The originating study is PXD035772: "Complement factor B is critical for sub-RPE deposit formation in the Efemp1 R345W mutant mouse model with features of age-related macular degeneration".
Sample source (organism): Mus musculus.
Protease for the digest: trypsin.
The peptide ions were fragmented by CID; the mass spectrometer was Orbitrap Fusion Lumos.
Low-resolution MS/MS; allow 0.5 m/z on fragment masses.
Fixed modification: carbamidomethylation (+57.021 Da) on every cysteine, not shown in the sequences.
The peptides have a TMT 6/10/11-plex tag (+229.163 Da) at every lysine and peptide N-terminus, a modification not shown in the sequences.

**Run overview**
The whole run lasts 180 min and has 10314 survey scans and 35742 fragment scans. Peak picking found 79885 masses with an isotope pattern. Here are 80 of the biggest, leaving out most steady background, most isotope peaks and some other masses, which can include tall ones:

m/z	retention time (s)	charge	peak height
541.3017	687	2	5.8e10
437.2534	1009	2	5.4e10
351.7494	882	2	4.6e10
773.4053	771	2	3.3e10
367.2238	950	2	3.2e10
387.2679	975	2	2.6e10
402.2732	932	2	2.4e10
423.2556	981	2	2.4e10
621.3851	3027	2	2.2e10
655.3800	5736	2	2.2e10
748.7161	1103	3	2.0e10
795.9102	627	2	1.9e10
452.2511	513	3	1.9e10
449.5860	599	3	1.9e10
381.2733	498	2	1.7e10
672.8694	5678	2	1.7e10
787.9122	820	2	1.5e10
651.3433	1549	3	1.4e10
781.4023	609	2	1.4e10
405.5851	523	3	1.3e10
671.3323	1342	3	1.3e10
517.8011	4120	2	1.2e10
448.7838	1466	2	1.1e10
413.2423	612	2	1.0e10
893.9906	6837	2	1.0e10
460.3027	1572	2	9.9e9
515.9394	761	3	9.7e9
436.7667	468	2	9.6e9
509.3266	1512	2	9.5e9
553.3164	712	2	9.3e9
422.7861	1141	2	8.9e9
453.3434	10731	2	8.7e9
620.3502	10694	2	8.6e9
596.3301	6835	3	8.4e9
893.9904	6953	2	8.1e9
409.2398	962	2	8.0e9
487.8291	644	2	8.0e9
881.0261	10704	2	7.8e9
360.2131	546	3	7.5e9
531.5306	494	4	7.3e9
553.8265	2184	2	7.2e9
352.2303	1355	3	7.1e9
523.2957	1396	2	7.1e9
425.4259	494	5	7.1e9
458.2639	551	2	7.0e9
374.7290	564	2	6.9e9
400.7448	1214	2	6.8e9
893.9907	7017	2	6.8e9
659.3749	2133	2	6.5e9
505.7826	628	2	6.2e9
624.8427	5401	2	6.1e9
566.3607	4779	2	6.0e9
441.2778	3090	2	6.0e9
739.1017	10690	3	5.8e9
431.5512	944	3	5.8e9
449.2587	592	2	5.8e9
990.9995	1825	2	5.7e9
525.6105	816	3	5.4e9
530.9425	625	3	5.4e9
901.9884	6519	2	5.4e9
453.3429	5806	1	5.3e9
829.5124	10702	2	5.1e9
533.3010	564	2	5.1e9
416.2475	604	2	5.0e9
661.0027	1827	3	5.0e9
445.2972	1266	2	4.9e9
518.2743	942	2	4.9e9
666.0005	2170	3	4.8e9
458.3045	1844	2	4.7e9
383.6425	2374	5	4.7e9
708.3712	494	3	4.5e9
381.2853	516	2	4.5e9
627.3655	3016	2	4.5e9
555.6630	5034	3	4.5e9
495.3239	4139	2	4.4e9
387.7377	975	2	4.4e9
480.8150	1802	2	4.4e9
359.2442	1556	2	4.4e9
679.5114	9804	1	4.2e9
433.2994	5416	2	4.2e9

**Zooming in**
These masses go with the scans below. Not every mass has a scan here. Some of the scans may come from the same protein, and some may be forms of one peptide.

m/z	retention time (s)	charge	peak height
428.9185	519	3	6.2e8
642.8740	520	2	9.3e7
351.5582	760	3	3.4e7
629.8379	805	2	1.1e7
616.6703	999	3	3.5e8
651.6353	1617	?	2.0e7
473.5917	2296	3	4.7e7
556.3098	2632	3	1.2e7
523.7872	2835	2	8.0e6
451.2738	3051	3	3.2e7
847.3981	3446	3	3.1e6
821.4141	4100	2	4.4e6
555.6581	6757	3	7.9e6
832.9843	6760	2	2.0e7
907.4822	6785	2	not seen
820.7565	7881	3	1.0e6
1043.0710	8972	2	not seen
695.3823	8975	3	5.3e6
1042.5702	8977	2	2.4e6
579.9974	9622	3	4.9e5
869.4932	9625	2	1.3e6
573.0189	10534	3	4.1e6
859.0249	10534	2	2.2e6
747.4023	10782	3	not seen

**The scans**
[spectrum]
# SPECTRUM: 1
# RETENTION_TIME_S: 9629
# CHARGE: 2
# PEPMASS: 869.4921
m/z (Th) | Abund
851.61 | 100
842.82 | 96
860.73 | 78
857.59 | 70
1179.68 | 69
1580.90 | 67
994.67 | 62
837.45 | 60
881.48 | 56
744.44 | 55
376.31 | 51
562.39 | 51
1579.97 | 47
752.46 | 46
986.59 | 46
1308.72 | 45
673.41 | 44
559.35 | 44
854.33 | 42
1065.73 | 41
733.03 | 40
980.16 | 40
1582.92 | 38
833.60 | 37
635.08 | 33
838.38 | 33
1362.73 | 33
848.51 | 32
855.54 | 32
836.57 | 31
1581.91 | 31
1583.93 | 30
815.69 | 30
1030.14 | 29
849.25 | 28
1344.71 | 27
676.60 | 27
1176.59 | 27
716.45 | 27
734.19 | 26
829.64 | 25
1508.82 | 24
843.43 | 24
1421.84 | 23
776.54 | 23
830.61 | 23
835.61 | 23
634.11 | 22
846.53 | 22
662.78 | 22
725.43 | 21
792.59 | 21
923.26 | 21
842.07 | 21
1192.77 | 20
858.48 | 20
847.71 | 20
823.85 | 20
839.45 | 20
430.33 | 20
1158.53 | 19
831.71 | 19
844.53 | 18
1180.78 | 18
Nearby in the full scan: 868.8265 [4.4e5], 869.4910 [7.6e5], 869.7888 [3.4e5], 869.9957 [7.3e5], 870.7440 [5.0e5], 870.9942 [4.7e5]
Peak identities: 860.73 -> prec-H2O++ | 857.59 -> b6 | 1179.68 -> y8 | 994.67 -> y6 | 881.48 -> y5 | 744.44 -> b5 | 376.31 -> y1 | 562.39 -> y3 | 752.46 -> y4 | 986.59 -> b7 | 1308.72 -> y9 | 673.41 -> b4 | 559.35 -> b3 | 1065.73 -> y7 | 1362.73 -> b10 | 1344.71 -> b10-H2O | 1176.59 -> b8 | 716.45 -> a5 | 1421.84 -> y10 | 858.48 -> b6 iso1 | 430.33 -> b2 | 1180.78 -> y8 iso1
Candidate peptides:
  SLENAIEW(+3.99)SVK (confidence 0.90)
Protein: Protein phosphatase methylesterase 1 (Ppme1, Q8BVQ5)

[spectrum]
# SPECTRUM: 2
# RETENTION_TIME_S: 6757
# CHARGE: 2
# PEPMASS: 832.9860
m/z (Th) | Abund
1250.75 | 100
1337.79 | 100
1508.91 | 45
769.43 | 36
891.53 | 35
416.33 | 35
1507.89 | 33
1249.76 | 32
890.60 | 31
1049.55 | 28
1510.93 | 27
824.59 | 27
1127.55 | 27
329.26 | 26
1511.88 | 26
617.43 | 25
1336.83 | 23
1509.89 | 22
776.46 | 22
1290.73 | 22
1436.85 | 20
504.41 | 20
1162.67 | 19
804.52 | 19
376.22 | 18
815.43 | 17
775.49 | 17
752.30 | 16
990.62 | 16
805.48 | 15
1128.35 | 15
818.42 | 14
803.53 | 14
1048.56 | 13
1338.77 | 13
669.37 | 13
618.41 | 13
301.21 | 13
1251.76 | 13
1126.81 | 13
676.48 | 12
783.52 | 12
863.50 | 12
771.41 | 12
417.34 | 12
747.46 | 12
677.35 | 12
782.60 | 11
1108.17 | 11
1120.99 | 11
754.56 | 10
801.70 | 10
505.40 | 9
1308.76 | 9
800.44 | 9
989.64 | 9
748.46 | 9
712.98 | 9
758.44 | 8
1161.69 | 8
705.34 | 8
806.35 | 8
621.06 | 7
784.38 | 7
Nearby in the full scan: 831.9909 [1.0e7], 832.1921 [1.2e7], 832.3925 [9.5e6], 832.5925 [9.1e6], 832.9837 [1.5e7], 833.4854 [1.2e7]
Peak identities: 891.53 -> a7 | 416.33 -> b2 | 1249.76 -> y9 | 890.60 -> y6 | 329.26 -> b1 | 617.43 -> y3 | 1336.83 -> y10 | 504.41 -> y2 | 376.22 -> y1 | 775.49 -> b5 | 803.53 -> y5 | 1048.56 -> b8 | 618.41 -> y3 iso1 | 301.21 -> a1 | 676.48 -> b4 | 417.34 -> b2 iso1 | 989.64 -> y7 | 758.44 -> b5-NH3 | 1161.69 -> b9
Candidate peptides:
  VSPYVSGEIQK (confidence 0.99)
Protein: Interferon-induced 35 kDa protein homolog (Ifi35, Q9D8C4)

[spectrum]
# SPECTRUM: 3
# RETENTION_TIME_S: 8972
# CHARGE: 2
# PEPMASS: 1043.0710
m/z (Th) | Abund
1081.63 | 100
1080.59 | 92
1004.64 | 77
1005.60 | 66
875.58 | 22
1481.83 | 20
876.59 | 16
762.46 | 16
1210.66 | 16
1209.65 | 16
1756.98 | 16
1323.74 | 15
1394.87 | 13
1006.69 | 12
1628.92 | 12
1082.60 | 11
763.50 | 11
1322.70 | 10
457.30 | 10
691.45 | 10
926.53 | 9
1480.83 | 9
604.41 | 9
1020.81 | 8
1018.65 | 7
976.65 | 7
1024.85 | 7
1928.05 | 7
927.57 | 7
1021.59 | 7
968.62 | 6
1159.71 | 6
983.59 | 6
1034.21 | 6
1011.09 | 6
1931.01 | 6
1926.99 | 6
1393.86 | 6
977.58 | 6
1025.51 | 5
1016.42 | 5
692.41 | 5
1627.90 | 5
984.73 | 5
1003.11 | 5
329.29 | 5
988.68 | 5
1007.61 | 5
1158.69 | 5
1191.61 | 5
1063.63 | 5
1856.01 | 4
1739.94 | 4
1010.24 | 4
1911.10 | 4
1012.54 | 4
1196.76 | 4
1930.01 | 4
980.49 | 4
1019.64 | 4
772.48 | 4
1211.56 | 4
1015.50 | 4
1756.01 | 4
Peak identities: 1080.59 -> y11 | 1004.64 -> b7 | 875.58 -> b6 | 762.46 -> b5 | 1209.65 -> y12 | 1322.70 -> y13 | 457.30 -> b2 | 691.45 -> b4 | 926.53 -> y9 | 1480.83 -> y15 | 604.41 -> b3 | 976.65 -> a7 | 927.57 -> y9 iso1 | 983.59 -> y10 | 1393.86 -> y14 | 692.41 -> b4 iso1 | 1627.90 -> y16 | 329.29 -> b1 | 1158.69 -> b9 | 1191.61 -> y12-H2O | 1063.63 -> y11-NH3 | 772.48 -> y7 | 1756.01 -> y17
Candidate peptides:
  VQFSALEPGPGPSAQTIR at M+1 (confidence 0.99)
Protein: Arrestin-C (Arr3, Q9EQP6)

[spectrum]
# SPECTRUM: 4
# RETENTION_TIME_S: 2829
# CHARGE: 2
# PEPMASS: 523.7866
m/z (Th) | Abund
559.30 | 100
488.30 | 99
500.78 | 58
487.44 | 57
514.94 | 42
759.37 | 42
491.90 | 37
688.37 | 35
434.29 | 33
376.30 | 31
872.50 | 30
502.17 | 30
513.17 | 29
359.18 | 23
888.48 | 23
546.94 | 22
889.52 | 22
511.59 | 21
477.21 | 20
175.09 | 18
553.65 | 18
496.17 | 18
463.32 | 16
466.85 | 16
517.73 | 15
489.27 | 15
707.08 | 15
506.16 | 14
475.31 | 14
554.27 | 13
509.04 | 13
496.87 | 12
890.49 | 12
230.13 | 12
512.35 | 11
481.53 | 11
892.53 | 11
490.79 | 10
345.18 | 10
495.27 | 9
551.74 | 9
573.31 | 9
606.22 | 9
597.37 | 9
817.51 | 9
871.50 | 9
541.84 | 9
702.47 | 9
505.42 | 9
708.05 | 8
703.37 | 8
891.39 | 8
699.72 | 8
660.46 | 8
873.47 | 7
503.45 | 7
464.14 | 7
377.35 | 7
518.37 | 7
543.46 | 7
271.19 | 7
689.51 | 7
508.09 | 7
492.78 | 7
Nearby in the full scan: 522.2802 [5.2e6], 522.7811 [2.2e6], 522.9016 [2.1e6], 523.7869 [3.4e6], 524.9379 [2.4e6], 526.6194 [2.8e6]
Peak identities: 559.30 -> b3 | 488.30 -> y4 | 514.94 -> prec-H2O++ | 759.37 -> b5 | 688.37 -> y6 | 872.50 -> b6 | 359.18 -> b1 or y3 | 175.09 -> y1 | 489.27 -> y4 iso1 | 873.47 -> b6 iso1 | 271.19 -> y2-NH3 | 689.51 -> y6 iso1
Candidate peptides:
  EAEEALR (confidence 0.30)
  EEAAEIR (confidence 0.15)
  EEEAALR (confidence 0.10)
The fragments do not clearly separate these candidates.

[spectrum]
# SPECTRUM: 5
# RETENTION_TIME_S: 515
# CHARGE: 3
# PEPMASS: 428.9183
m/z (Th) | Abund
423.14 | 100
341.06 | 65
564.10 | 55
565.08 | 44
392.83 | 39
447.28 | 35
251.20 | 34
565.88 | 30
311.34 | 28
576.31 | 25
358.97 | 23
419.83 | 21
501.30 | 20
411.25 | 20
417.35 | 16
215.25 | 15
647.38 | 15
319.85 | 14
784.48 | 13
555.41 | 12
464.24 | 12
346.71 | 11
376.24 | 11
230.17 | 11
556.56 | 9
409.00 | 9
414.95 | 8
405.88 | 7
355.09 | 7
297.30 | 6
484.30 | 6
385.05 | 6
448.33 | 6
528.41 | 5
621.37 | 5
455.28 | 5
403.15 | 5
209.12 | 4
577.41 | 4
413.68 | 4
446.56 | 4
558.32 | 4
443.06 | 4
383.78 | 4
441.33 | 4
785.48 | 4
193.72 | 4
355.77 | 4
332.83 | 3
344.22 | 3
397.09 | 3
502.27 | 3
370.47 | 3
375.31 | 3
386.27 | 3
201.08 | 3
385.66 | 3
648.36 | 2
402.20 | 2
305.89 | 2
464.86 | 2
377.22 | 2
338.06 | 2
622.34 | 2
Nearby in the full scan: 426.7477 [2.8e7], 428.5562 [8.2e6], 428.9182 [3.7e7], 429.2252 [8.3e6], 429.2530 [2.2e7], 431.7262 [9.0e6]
Peak identities: 423.14 -> prec-H2O+++ | 392.83 -> y5++ | 447.28 -> y2 | 251.20 -> b2++ | 576.31 -> y3 | 419.83 -> b5++ | 501.30 -> b2 | 647.38 -> y4 | 319.85 -> b3++ | 784.48 -> y5 | 376.24 -> y1 | 484.30 -> b2-NH3 | 448.33 -> y2 iso1 | 455.28 -> b6++ | 577.41 -> y3 iso1 | 558.32 -> y3-H2O | 785.48 -> y5 iso1 | 502.27 -> b2 iso1 | 648.36 -> y4 iso1 | 377.22 -> y1 iso1
Candidate peptides:
  RDHAEAK (confidence 0.99)
Protein: Interphotoreceptor matrix proteoglycan 1 (Impg1, Q8R1W8)

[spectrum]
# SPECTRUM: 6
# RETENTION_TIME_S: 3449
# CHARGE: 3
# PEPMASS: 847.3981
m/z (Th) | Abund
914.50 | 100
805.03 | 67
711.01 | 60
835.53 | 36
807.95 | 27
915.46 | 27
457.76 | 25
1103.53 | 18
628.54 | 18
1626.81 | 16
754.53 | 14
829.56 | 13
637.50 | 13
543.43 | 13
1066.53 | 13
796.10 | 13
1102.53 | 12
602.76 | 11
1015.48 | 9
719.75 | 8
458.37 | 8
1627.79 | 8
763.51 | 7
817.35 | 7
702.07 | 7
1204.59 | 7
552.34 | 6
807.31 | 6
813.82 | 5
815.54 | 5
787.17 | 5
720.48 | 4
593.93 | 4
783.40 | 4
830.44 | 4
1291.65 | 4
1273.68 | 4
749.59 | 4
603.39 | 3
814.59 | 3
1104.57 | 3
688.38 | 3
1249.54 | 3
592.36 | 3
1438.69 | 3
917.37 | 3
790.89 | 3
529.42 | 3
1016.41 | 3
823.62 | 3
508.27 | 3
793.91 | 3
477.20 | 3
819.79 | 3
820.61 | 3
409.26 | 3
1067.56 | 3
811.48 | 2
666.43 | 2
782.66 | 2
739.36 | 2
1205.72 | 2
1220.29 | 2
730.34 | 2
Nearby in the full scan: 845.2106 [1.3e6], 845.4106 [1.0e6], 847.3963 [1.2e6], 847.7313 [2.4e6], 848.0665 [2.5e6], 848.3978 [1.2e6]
Peak identities: 914.50 -> y8 | 805.03 -> b14-H2O++ | 711.01 -> b12-H2O++ | 915.46 -> y8 iso1 | 457.76 -> y8++ | 1103.53 -> b9 | 1626.81 -> b14 | 754.53 -> b13-H2O++ | 637.50 -> b11-H2O++ | 1102.53 -> y10 | 602.76 -> b10++ | 1015.48 -> y9 | 719.75 -> b12++ or y13++ | 458.37 -> b2 | 1627.79 -> b14 iso1 | 763.51 -> b13++ | 817.35 -> y7 | 1204.59 -> b10 | 813.82 -> b14++ | 830.44 -> b6 | 1291.65 -> b11 | 1273.68 -> b11-H2O | 1104.57 -> b9 iso1 | 688.38 -> a5 | 1249.54 -> y11 | 592.36 -> y5 | 1438.69 -> b12 | 917.37 -> b7 | 1016.41 -> y9 iso1 | 508.27 -> y9++ | 477.20 -> y4 | 409.26 -> y7++ | 1205.72 -> b10 iso1
Candidate peptides:
  NNGSNNSSVTSFSTPPQDSSQR (confidence 0.99)
Protein: WD repeat-containing protein 47 (Wdr47, Q8CGF6)

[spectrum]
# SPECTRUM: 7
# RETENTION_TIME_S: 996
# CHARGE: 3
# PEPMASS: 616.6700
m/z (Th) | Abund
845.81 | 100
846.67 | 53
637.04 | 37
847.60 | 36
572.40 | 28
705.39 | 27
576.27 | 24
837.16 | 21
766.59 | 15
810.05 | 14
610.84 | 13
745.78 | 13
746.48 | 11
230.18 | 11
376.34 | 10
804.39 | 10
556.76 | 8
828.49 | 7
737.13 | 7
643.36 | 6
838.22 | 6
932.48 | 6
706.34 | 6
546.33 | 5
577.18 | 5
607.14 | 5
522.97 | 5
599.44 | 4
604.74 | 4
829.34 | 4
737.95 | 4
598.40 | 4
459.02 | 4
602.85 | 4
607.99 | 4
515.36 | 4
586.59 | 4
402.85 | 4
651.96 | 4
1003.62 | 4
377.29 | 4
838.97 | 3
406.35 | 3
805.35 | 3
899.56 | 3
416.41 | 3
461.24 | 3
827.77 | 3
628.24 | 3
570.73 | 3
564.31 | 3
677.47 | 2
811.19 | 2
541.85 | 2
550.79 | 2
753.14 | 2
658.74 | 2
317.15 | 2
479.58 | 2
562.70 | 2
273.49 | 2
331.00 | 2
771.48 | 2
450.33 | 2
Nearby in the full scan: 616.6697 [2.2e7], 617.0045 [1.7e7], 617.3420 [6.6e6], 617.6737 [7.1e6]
Peak identities: 637.04 -> y9++ | 572.40 -> y8++ | 705.39 -> b5 | 576.27 -> b4 | 766.59 -> y12++ | 610.84 -> prec-H2O+++ | 376.34 -> y1 | 804.39 -> b6 | 828.49 -> y5-NH3 | 932.48 -> b7 | 706.34 -> b5 iso1 | 577.18 -> b4 iso1 | 522.97 -> y7++ | 829.34 -> y5-NH3 iso1 | 459.02 -> y6++ | 515.36 -> y2-NH3 | 1003.62 -> b8 | 377.29 -> y1 iso1 | 805.35 -> b6 iso1 | 461.24 -> b3 | 317.15 -> b1 | 771.48 -> y4-NH3
Candidate peptides:
  SGSDEVQAGQQRK (confidence 0.99)
Protein: Complement C3 (C3, P01027)

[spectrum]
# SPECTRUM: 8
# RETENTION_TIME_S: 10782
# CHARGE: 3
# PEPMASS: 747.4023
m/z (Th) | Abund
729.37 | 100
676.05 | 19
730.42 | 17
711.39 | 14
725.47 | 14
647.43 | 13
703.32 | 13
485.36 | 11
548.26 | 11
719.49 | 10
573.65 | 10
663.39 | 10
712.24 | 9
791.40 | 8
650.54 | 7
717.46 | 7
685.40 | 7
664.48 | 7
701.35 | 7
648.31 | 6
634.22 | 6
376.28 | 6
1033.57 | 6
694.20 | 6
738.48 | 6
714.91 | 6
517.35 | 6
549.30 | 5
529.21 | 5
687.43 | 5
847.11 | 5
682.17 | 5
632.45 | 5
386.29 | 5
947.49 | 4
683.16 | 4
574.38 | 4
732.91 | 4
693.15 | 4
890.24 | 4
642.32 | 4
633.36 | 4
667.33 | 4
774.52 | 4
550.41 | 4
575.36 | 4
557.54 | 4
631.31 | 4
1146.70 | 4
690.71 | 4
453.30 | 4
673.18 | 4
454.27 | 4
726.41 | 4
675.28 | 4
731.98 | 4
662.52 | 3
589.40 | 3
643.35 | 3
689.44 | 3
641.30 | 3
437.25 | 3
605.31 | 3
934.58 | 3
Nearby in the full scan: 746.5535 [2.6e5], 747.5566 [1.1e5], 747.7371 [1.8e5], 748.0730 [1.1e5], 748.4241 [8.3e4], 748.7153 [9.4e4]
Peak identities: 676.05 -> b11++ | 725.47 -> b12++ | 647.43 -> b10++ | 548.26 -> y3 or y8++ | 573.65 -> b9++ | 663.39 -> y4 | 791.40 -> y5 | 376.28 -> y1 | 1033.57 -> b8 | 947.49 -> y7 | 1146.70 -> b9 | 934.58 -> b7
Candidate peptides:
  NVDGTAFVIFGVQDGDK (confidence 0.90)
Protein: Complement C3 (C3, P01027)

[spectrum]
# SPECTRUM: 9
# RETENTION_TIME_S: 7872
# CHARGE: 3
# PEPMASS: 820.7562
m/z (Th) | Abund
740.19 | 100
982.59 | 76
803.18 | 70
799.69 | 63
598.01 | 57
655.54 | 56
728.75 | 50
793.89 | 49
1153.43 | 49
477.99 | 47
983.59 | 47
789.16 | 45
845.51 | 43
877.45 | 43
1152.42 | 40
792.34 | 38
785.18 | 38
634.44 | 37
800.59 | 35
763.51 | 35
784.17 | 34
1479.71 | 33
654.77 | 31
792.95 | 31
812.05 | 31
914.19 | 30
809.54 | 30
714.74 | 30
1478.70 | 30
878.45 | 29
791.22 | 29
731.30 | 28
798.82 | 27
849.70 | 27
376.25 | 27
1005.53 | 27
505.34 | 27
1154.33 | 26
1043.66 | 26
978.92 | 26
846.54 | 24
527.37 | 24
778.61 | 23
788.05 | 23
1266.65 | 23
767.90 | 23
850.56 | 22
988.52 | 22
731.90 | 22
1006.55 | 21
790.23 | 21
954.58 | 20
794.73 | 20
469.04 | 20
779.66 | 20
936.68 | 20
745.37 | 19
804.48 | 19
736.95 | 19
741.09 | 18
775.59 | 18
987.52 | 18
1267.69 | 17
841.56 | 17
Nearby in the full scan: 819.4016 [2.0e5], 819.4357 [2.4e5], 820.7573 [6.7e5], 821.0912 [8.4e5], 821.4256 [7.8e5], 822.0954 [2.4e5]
Peak identities: 740.19 -> y10++ | 982.59 -> b6 | 598.01 -> b8++ | 655.54 -> b4 | 728.75 -> b10++ | 983.59 -> b6 iso1 | 845.51 -> b5 | 877.45 -> y5 | 1152.42 -> y7 | 792.34 -> b11++ | 634.44 -> y3 | 763.51 -> y4 | 1479.71 -> y10 iso1 | 654.77 -> b9++ | 914.19 -> b13++ | 1478.70 -> y10 | 878.45 -> y5 iso1 | 849.70 -> b12++ | 376.25 -> y1 | 1005.53 -> y6 | 505.34 -> y2 | 978.92 -> b14++ | 846.54 -> b5 iso1 | 527.37 -> b3 | 1266.65 -> y8 | 988.52 -> y6-NH3 | 1006.55 -> y6 iso1 | 954.58 -> a6 | 745.37 -> y4-H2O | 987.52 -> y6-H2O | 1267.69 -> y8 iso1
Candidate peptides:
  LALQW(+3.99)HPDNFQNEEEK (confidence 0.90)
Protein: DnaJ homolog subfamily C member 3 (Dnajc3, Q91YW3)

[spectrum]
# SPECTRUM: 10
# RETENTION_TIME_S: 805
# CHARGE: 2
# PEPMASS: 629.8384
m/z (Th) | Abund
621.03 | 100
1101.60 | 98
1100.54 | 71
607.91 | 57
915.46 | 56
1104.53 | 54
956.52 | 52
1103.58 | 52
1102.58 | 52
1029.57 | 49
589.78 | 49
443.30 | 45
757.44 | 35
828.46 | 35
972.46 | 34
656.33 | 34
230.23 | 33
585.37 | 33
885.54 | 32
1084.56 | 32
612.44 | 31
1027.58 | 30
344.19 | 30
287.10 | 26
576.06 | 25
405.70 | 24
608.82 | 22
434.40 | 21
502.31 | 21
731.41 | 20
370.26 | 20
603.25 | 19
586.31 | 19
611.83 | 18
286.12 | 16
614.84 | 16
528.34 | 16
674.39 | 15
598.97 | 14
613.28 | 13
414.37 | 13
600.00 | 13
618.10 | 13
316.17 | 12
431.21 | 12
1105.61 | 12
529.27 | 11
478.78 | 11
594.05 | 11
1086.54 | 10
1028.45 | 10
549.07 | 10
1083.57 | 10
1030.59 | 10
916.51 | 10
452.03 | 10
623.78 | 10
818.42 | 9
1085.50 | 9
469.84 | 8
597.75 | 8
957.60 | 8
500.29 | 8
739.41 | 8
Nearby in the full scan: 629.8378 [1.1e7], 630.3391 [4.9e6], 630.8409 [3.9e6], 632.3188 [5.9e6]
Peak identities: 621.03 -> prec-H2O++ | 915.46 -> y11 | 956.52 -> b10 | 757.44 -> b7 | 828.46 -> b8 | 972.46 -> y12 | 656.33 -> b6 | 585.37 -> b5 | 885.54 -> b9 | 1084.56 -> b12 | 1027.58 -> b11 | 344.19 -> b2 | 287.10 -> b1 | 502.31 -> y6 | 731.41 -> y9 | 603.25 -> y7 | 286.12 -> y3-NH3 | 528.34 -> b4 | 674.39 -> y8 | 316.17 -> a2 | 431.21 -> y5 | 1028.45 -> b11 iso1 | 916.51 -> y11 iso1 | 818.42 -> y10 | 1085.50 -> b12 iso1 | 957.60 -> b10 iso1 | 500.29 -> a4 | 739.41 -> b7-H2O
Candidate peptides:
  GGPSGATAGAAGR (confidence 0.99)
Protein: Proline-rich protein 12 (Prr12, E9PYL2)

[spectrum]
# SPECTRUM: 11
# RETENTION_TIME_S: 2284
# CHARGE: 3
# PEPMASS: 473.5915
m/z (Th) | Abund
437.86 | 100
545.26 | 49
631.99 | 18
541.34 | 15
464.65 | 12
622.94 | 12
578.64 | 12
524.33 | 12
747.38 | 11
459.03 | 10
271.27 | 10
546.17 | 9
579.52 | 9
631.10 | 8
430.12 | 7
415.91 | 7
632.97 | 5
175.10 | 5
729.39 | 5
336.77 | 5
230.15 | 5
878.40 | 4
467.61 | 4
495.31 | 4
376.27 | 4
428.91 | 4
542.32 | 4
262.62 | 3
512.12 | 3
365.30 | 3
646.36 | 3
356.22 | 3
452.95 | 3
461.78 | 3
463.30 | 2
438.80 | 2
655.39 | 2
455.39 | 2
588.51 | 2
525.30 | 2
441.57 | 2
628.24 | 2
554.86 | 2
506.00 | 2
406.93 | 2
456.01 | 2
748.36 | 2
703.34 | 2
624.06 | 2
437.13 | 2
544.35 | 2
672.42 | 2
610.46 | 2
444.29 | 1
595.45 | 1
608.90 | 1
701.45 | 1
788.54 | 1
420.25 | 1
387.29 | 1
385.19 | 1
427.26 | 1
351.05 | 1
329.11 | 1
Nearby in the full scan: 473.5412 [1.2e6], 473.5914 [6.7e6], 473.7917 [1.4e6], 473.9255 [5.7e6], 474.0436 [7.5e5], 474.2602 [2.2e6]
Peak identities: 437.86 -> y7++ | 545.26 -> b3 | 541.34 -> y4 | 622.94 -> b9++ | 524.33 -> y4-NH3 | 747.38 -> b5 | 271.27 -> y4++ | 546.17 -> b3 iso1 | 175.10 -> y1 | 729.39 -> b5-H2O | 336.77 -> y5++ | 878.40 -> b6 | 495.31 -> y8++ | 542.32 -> y4 iso1 | 365.30 -> b5-H2O++ | 646.36 -> b4 | 655.39 -> y5-NH3 | 525.30 -> y4-NH3 iso1 | 748.36 -> b5 iso1 | 672.42 -> y5
Candidate peptides:
  AEDTTMPIRR (confidence 0.99)
Protein: Heterochromatin protein 1-binding protein 3 (Hp1bp3, Q3TEA8)

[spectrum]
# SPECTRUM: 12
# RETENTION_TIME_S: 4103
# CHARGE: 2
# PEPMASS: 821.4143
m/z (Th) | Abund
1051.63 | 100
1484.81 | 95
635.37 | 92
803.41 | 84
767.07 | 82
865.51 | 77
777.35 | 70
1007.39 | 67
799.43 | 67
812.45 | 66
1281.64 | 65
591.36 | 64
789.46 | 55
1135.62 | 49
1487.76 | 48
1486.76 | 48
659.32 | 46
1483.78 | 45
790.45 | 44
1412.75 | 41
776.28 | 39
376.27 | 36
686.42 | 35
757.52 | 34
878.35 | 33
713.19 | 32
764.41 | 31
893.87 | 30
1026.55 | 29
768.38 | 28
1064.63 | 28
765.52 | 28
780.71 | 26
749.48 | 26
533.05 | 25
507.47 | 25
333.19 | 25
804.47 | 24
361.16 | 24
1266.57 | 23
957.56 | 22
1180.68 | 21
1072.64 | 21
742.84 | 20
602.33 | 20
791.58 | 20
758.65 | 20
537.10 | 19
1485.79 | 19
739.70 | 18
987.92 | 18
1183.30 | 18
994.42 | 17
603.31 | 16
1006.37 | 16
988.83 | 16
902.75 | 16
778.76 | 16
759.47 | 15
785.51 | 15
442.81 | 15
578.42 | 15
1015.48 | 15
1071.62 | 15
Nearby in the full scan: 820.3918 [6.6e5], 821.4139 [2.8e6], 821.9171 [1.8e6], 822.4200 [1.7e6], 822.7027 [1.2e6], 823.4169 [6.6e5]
Peak identities: 1051.63 -> y8 | 635.37 -> y4 | 865.51 -> y6 | 777.35 -> b5 | 1007.39 -> b7 | 812.45 -> prec-H2O++ | 1281.64 -> y10 | 591.36 -> b3 | 1135.62 -> b9 | 376.27 -> y1 | 878.35 -> b6 | 764.41 -> y5 | 1064.63 -> b8 | 507.47 -> y2 | 333.19 -> a1 | 361.16 -> b1 | 1266.57 -> b10 | 1180.68 -> y9 | 994.42 -> y7 | 578.42 -> y3
Candidate peptides:
  MTEGETEGAMK (confidence 0.99)
Protein: Optineurin (Optn, Q8K3K8)

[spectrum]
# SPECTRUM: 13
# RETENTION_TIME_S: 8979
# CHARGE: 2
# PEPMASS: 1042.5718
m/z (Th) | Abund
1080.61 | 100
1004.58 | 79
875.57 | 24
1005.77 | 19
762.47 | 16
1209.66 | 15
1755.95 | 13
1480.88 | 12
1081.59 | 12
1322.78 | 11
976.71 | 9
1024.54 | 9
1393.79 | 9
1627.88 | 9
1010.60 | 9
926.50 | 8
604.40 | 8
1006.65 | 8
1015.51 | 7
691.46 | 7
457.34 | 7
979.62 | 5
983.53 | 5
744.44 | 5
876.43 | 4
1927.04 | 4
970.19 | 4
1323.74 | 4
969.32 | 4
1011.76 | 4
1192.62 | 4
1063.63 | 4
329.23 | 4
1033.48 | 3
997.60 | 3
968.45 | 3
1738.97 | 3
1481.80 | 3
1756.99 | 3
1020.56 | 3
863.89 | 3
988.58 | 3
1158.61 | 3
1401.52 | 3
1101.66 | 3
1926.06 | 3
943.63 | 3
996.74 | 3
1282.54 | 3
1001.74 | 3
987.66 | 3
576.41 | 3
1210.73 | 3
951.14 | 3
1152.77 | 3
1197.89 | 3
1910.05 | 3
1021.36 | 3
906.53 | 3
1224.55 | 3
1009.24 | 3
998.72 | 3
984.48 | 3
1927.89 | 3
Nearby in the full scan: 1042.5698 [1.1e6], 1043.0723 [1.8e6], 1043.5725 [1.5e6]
Peak identities: 1080.61 -> y11 | 1004.58 -> b7 | 875.57 -> b6 | 1005.77 -> b7 iso1 | 762.47 -> b5 | 1209.66 -> y12 | 1755.95 -> y17 | 1480.88 -> y15 | 1081.59 -> y11 iso1 | 1322.78 -> y13 | 976.71 -> a7 | 1393.79 -> y14 | 1627.88 -> y16 | 926.50 -> y9 | 604.40 -> b3 | 691.46 -> b4 | 457.34 -> b2 | 983.53 -> y10 | 744.44 -> b5-H2O | 876.43 -> b6 iso1 | 1323.74 -> y13 iso1 | 1192.62 -> y12-NH3 | 1063.63 -> y11-NH3 | 329.23 -> b1 | 1738.97 -> y17-NH3 | 1481.80 -> y15 iso1 | 1756.99 -> y17 iso1 | 1158.61 -> b9 | 1101.66 -> b8 | 987.66 -> b7-NH3 | 576.41 -> a3 | 1210.73 -> y12 iso1 | 1910.05 -> b17 | 984.48 -> y10 iso1
Candidate peptides:
  VQFSALEPGPGPSAQTIR (confidence 0.99)
Protein: Arrestin-C (Arr3, Q9EQP6)

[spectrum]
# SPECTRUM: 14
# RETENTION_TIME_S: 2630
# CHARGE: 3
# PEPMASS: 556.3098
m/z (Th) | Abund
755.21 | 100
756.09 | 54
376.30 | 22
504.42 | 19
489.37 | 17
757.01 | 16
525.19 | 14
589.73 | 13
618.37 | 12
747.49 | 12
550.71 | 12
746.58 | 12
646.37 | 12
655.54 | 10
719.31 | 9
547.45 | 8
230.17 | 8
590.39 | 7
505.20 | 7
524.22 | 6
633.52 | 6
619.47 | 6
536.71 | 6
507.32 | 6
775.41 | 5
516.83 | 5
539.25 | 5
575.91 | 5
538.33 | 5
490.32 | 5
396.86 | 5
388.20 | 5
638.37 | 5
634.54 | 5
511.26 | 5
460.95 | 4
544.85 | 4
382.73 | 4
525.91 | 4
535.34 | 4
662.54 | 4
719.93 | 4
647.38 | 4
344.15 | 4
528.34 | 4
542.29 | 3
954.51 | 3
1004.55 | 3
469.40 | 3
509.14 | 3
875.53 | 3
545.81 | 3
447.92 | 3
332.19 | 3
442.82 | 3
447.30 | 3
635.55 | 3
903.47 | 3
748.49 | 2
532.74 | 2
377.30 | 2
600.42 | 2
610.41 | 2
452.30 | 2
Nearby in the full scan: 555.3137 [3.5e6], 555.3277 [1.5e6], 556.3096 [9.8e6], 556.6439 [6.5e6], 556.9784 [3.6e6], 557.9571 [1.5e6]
Peak identities: 376.30 -> y1 | 489.37 -> y2 | 525.19 -> b6++ | 589.73 -> b7++ | 618.37 -> y3 | 747.49 -> y4 | 550.71 -> prec-H2O+++ | 646.37 -> b8++ or b3-NH3 | 619.47 -> y3 iso1 | 507.32 -> b2 | 396.86 -> b4++ | 460.95 -> b5++ | 662.54 -> y8++ | 344.15 -> b1 | 1004.55 -> y6 | 875.53 -> y5 | 748.49 -> y4 iso1 | 377.30 -> y1 iso1 | 600.42 -> y3-H2O
Candidate peptides:
  NYREQEELK (confidence 0.99)
Protein: Complement C3 (C3, P01027)

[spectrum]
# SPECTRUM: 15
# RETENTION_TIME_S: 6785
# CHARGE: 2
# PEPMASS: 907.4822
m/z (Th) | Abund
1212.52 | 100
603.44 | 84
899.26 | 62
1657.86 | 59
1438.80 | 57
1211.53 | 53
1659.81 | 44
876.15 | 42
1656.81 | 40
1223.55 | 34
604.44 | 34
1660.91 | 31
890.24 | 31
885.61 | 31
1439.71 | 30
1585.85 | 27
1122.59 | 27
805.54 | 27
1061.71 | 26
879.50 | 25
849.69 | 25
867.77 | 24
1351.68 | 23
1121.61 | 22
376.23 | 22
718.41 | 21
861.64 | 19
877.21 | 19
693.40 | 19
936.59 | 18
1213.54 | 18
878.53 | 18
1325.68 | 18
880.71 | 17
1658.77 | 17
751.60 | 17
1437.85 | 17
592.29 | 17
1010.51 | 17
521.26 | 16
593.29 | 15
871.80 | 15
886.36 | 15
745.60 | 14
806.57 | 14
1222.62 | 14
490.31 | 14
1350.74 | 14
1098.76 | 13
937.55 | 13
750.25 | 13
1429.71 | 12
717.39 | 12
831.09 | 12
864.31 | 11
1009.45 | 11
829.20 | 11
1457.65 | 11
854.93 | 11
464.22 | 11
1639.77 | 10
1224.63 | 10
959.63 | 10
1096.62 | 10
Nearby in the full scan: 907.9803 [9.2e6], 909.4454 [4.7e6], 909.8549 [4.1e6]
Peak identities: 603.44 -> y3 | 1438.80 -> b12 | 1211.53 -> b10 | 604.44 -> y3 iso1 | 1439.71 -> b12 iso1 | 805.54 -> y5 | 1121.61 -> y8 | 376.23 -> y1 | 718.41 -> y4 | 693.40 -> b5 | 936.59 -> y6 | 878.53 -> b7 | 1437.85 -> y12 | 592.29 -> b4 | 521.26 -> b3 | 806.57 -> y5 iso1 | 1222.62 -> y9 | 490.31 -> y2 | 1350.74 -> y11 | 937.55 -> y6 iso1 | 750.25 -> b6 | 1009.45 -> b8 | 464.22 -> b2 | 1096.62 -> b9
Candidate peptides:
  FSGATGQMSDLNK (confidence 0.99)
Protein: Phosphatidylinositol 4-kinase alpha (Pi4ka, E9Q3L2)

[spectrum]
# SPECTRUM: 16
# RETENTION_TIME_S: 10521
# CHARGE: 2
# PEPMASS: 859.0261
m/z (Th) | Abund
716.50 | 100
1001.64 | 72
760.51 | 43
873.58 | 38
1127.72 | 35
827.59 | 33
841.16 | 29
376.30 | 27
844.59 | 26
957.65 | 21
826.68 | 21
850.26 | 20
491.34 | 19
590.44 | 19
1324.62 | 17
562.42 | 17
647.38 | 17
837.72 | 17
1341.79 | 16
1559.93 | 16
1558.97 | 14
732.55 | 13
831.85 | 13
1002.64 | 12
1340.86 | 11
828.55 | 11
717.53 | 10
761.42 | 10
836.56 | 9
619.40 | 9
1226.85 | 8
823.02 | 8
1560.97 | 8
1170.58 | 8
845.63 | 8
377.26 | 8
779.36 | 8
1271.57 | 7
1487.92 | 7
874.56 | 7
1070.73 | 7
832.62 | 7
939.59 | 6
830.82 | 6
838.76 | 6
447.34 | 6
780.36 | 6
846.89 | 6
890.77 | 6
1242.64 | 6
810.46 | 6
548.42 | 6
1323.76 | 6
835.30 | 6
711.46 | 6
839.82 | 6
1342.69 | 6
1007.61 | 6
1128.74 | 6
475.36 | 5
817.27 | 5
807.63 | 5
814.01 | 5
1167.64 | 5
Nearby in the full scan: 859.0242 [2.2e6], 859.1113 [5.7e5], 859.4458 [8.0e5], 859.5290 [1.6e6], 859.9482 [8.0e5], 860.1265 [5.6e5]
Peak identities: 716.50 -> y5 | 1001.64 -> b7 | 760.51 -> b5 | 873.58 -> b6 | 1127.72 -> y9 | 827.59 -> y6-NH3 | 376.30 -> y1 | 844.59 -> y6 | 957.65 -> y7 | 850.26 -> prec-H2O++ | 491.34 -> b2 | 590.44 -> b3 | 562.42 -> y3 or a3 | 647.38 -> b4 | 1341.79 -> b11 | 732.55 -> a5 | 1002.64 -> b7 iso1 | 1340.86 -> y11 | 828.55 -> y6-NH3 iso1 | 717.53 -> y5 iso1 | 761.42 -> b5 iso1 | 619.40 -> y4 | 1226.85 -> y10 | 377.26 -> b1 | 874.56 -> b6 iso1 | 939.59 -> y7-H2O | 1242.64 -> b10 | 1342.69 -> b11 iso1 | 1128.74 -> y9 iso1 | 475.36 -> y2
Candidate peptides:
  FNVGLIQPGSVK (confidence 0.99)
Protein: Complement C3 (C3, P01027)

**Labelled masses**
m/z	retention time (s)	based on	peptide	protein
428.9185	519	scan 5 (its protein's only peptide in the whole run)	RDHAEAK	Impg1 (rests on one peptide)
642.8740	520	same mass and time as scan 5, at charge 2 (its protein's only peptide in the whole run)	RDHAEAK	Impg1 (rests on one peptide)
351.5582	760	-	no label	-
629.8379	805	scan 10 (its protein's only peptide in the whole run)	GGPSGATAGAAGR	Prr12 (rests on one peptide)
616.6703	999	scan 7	SGSDEVQAGQQRK	C3
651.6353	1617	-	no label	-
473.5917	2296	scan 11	AEDTTMPIRR	Hp1bp3
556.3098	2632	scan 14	NYREQEELK	C3
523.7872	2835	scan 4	EAEEALR (only a guess)	-
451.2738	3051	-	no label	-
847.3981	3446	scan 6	NNGSNNSSVTSFSTPPQDSSQR	Wdr47
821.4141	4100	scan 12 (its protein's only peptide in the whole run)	MTEGETEGAMK	Optn (rests on one peptide)
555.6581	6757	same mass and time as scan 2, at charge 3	VSPYVSGEIQK	Ifi35
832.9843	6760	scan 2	VSPYVSGEIQK	Ifi35
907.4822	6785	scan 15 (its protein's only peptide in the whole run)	FSGATGQMSDLNK	Pi4ka (rests on one peptide)
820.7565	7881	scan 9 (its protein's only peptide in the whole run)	LALQW(+3.99)HPDNFQNEEEK	Dnajc3 (rests on one peptide)
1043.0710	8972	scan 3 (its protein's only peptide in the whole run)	VQFSALEPGPGPSAQTIR at M+1	Arr3 (rests on one peptide)
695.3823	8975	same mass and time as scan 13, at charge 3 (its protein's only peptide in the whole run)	VQFSALEPGPGPSAQTIR	Arr3 (rests on one peptide)
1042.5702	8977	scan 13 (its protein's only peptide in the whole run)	VQFSALEPGPGPSAQTIR	Arr3 (rests on one peptide)
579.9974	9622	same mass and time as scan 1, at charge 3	SLENAIEW(+3.99)SVK	Ppme1
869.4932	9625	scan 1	SLENAIEW(+3.99)SVK	Ppme1
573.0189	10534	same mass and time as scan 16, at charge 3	FNVGLIQPGSVK	C3
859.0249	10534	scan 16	FNVGLIQPGSVK	C3
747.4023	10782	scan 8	NVDGTAFVIFGVQDGDK	C3

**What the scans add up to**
- Scans 7, 8, 14 and 16: 4 peptides of Complement C3 (C3, P01027). These scans cover residues 265-281, 853-861, 1467-1478 and 1571-1583 of its 1663 residues.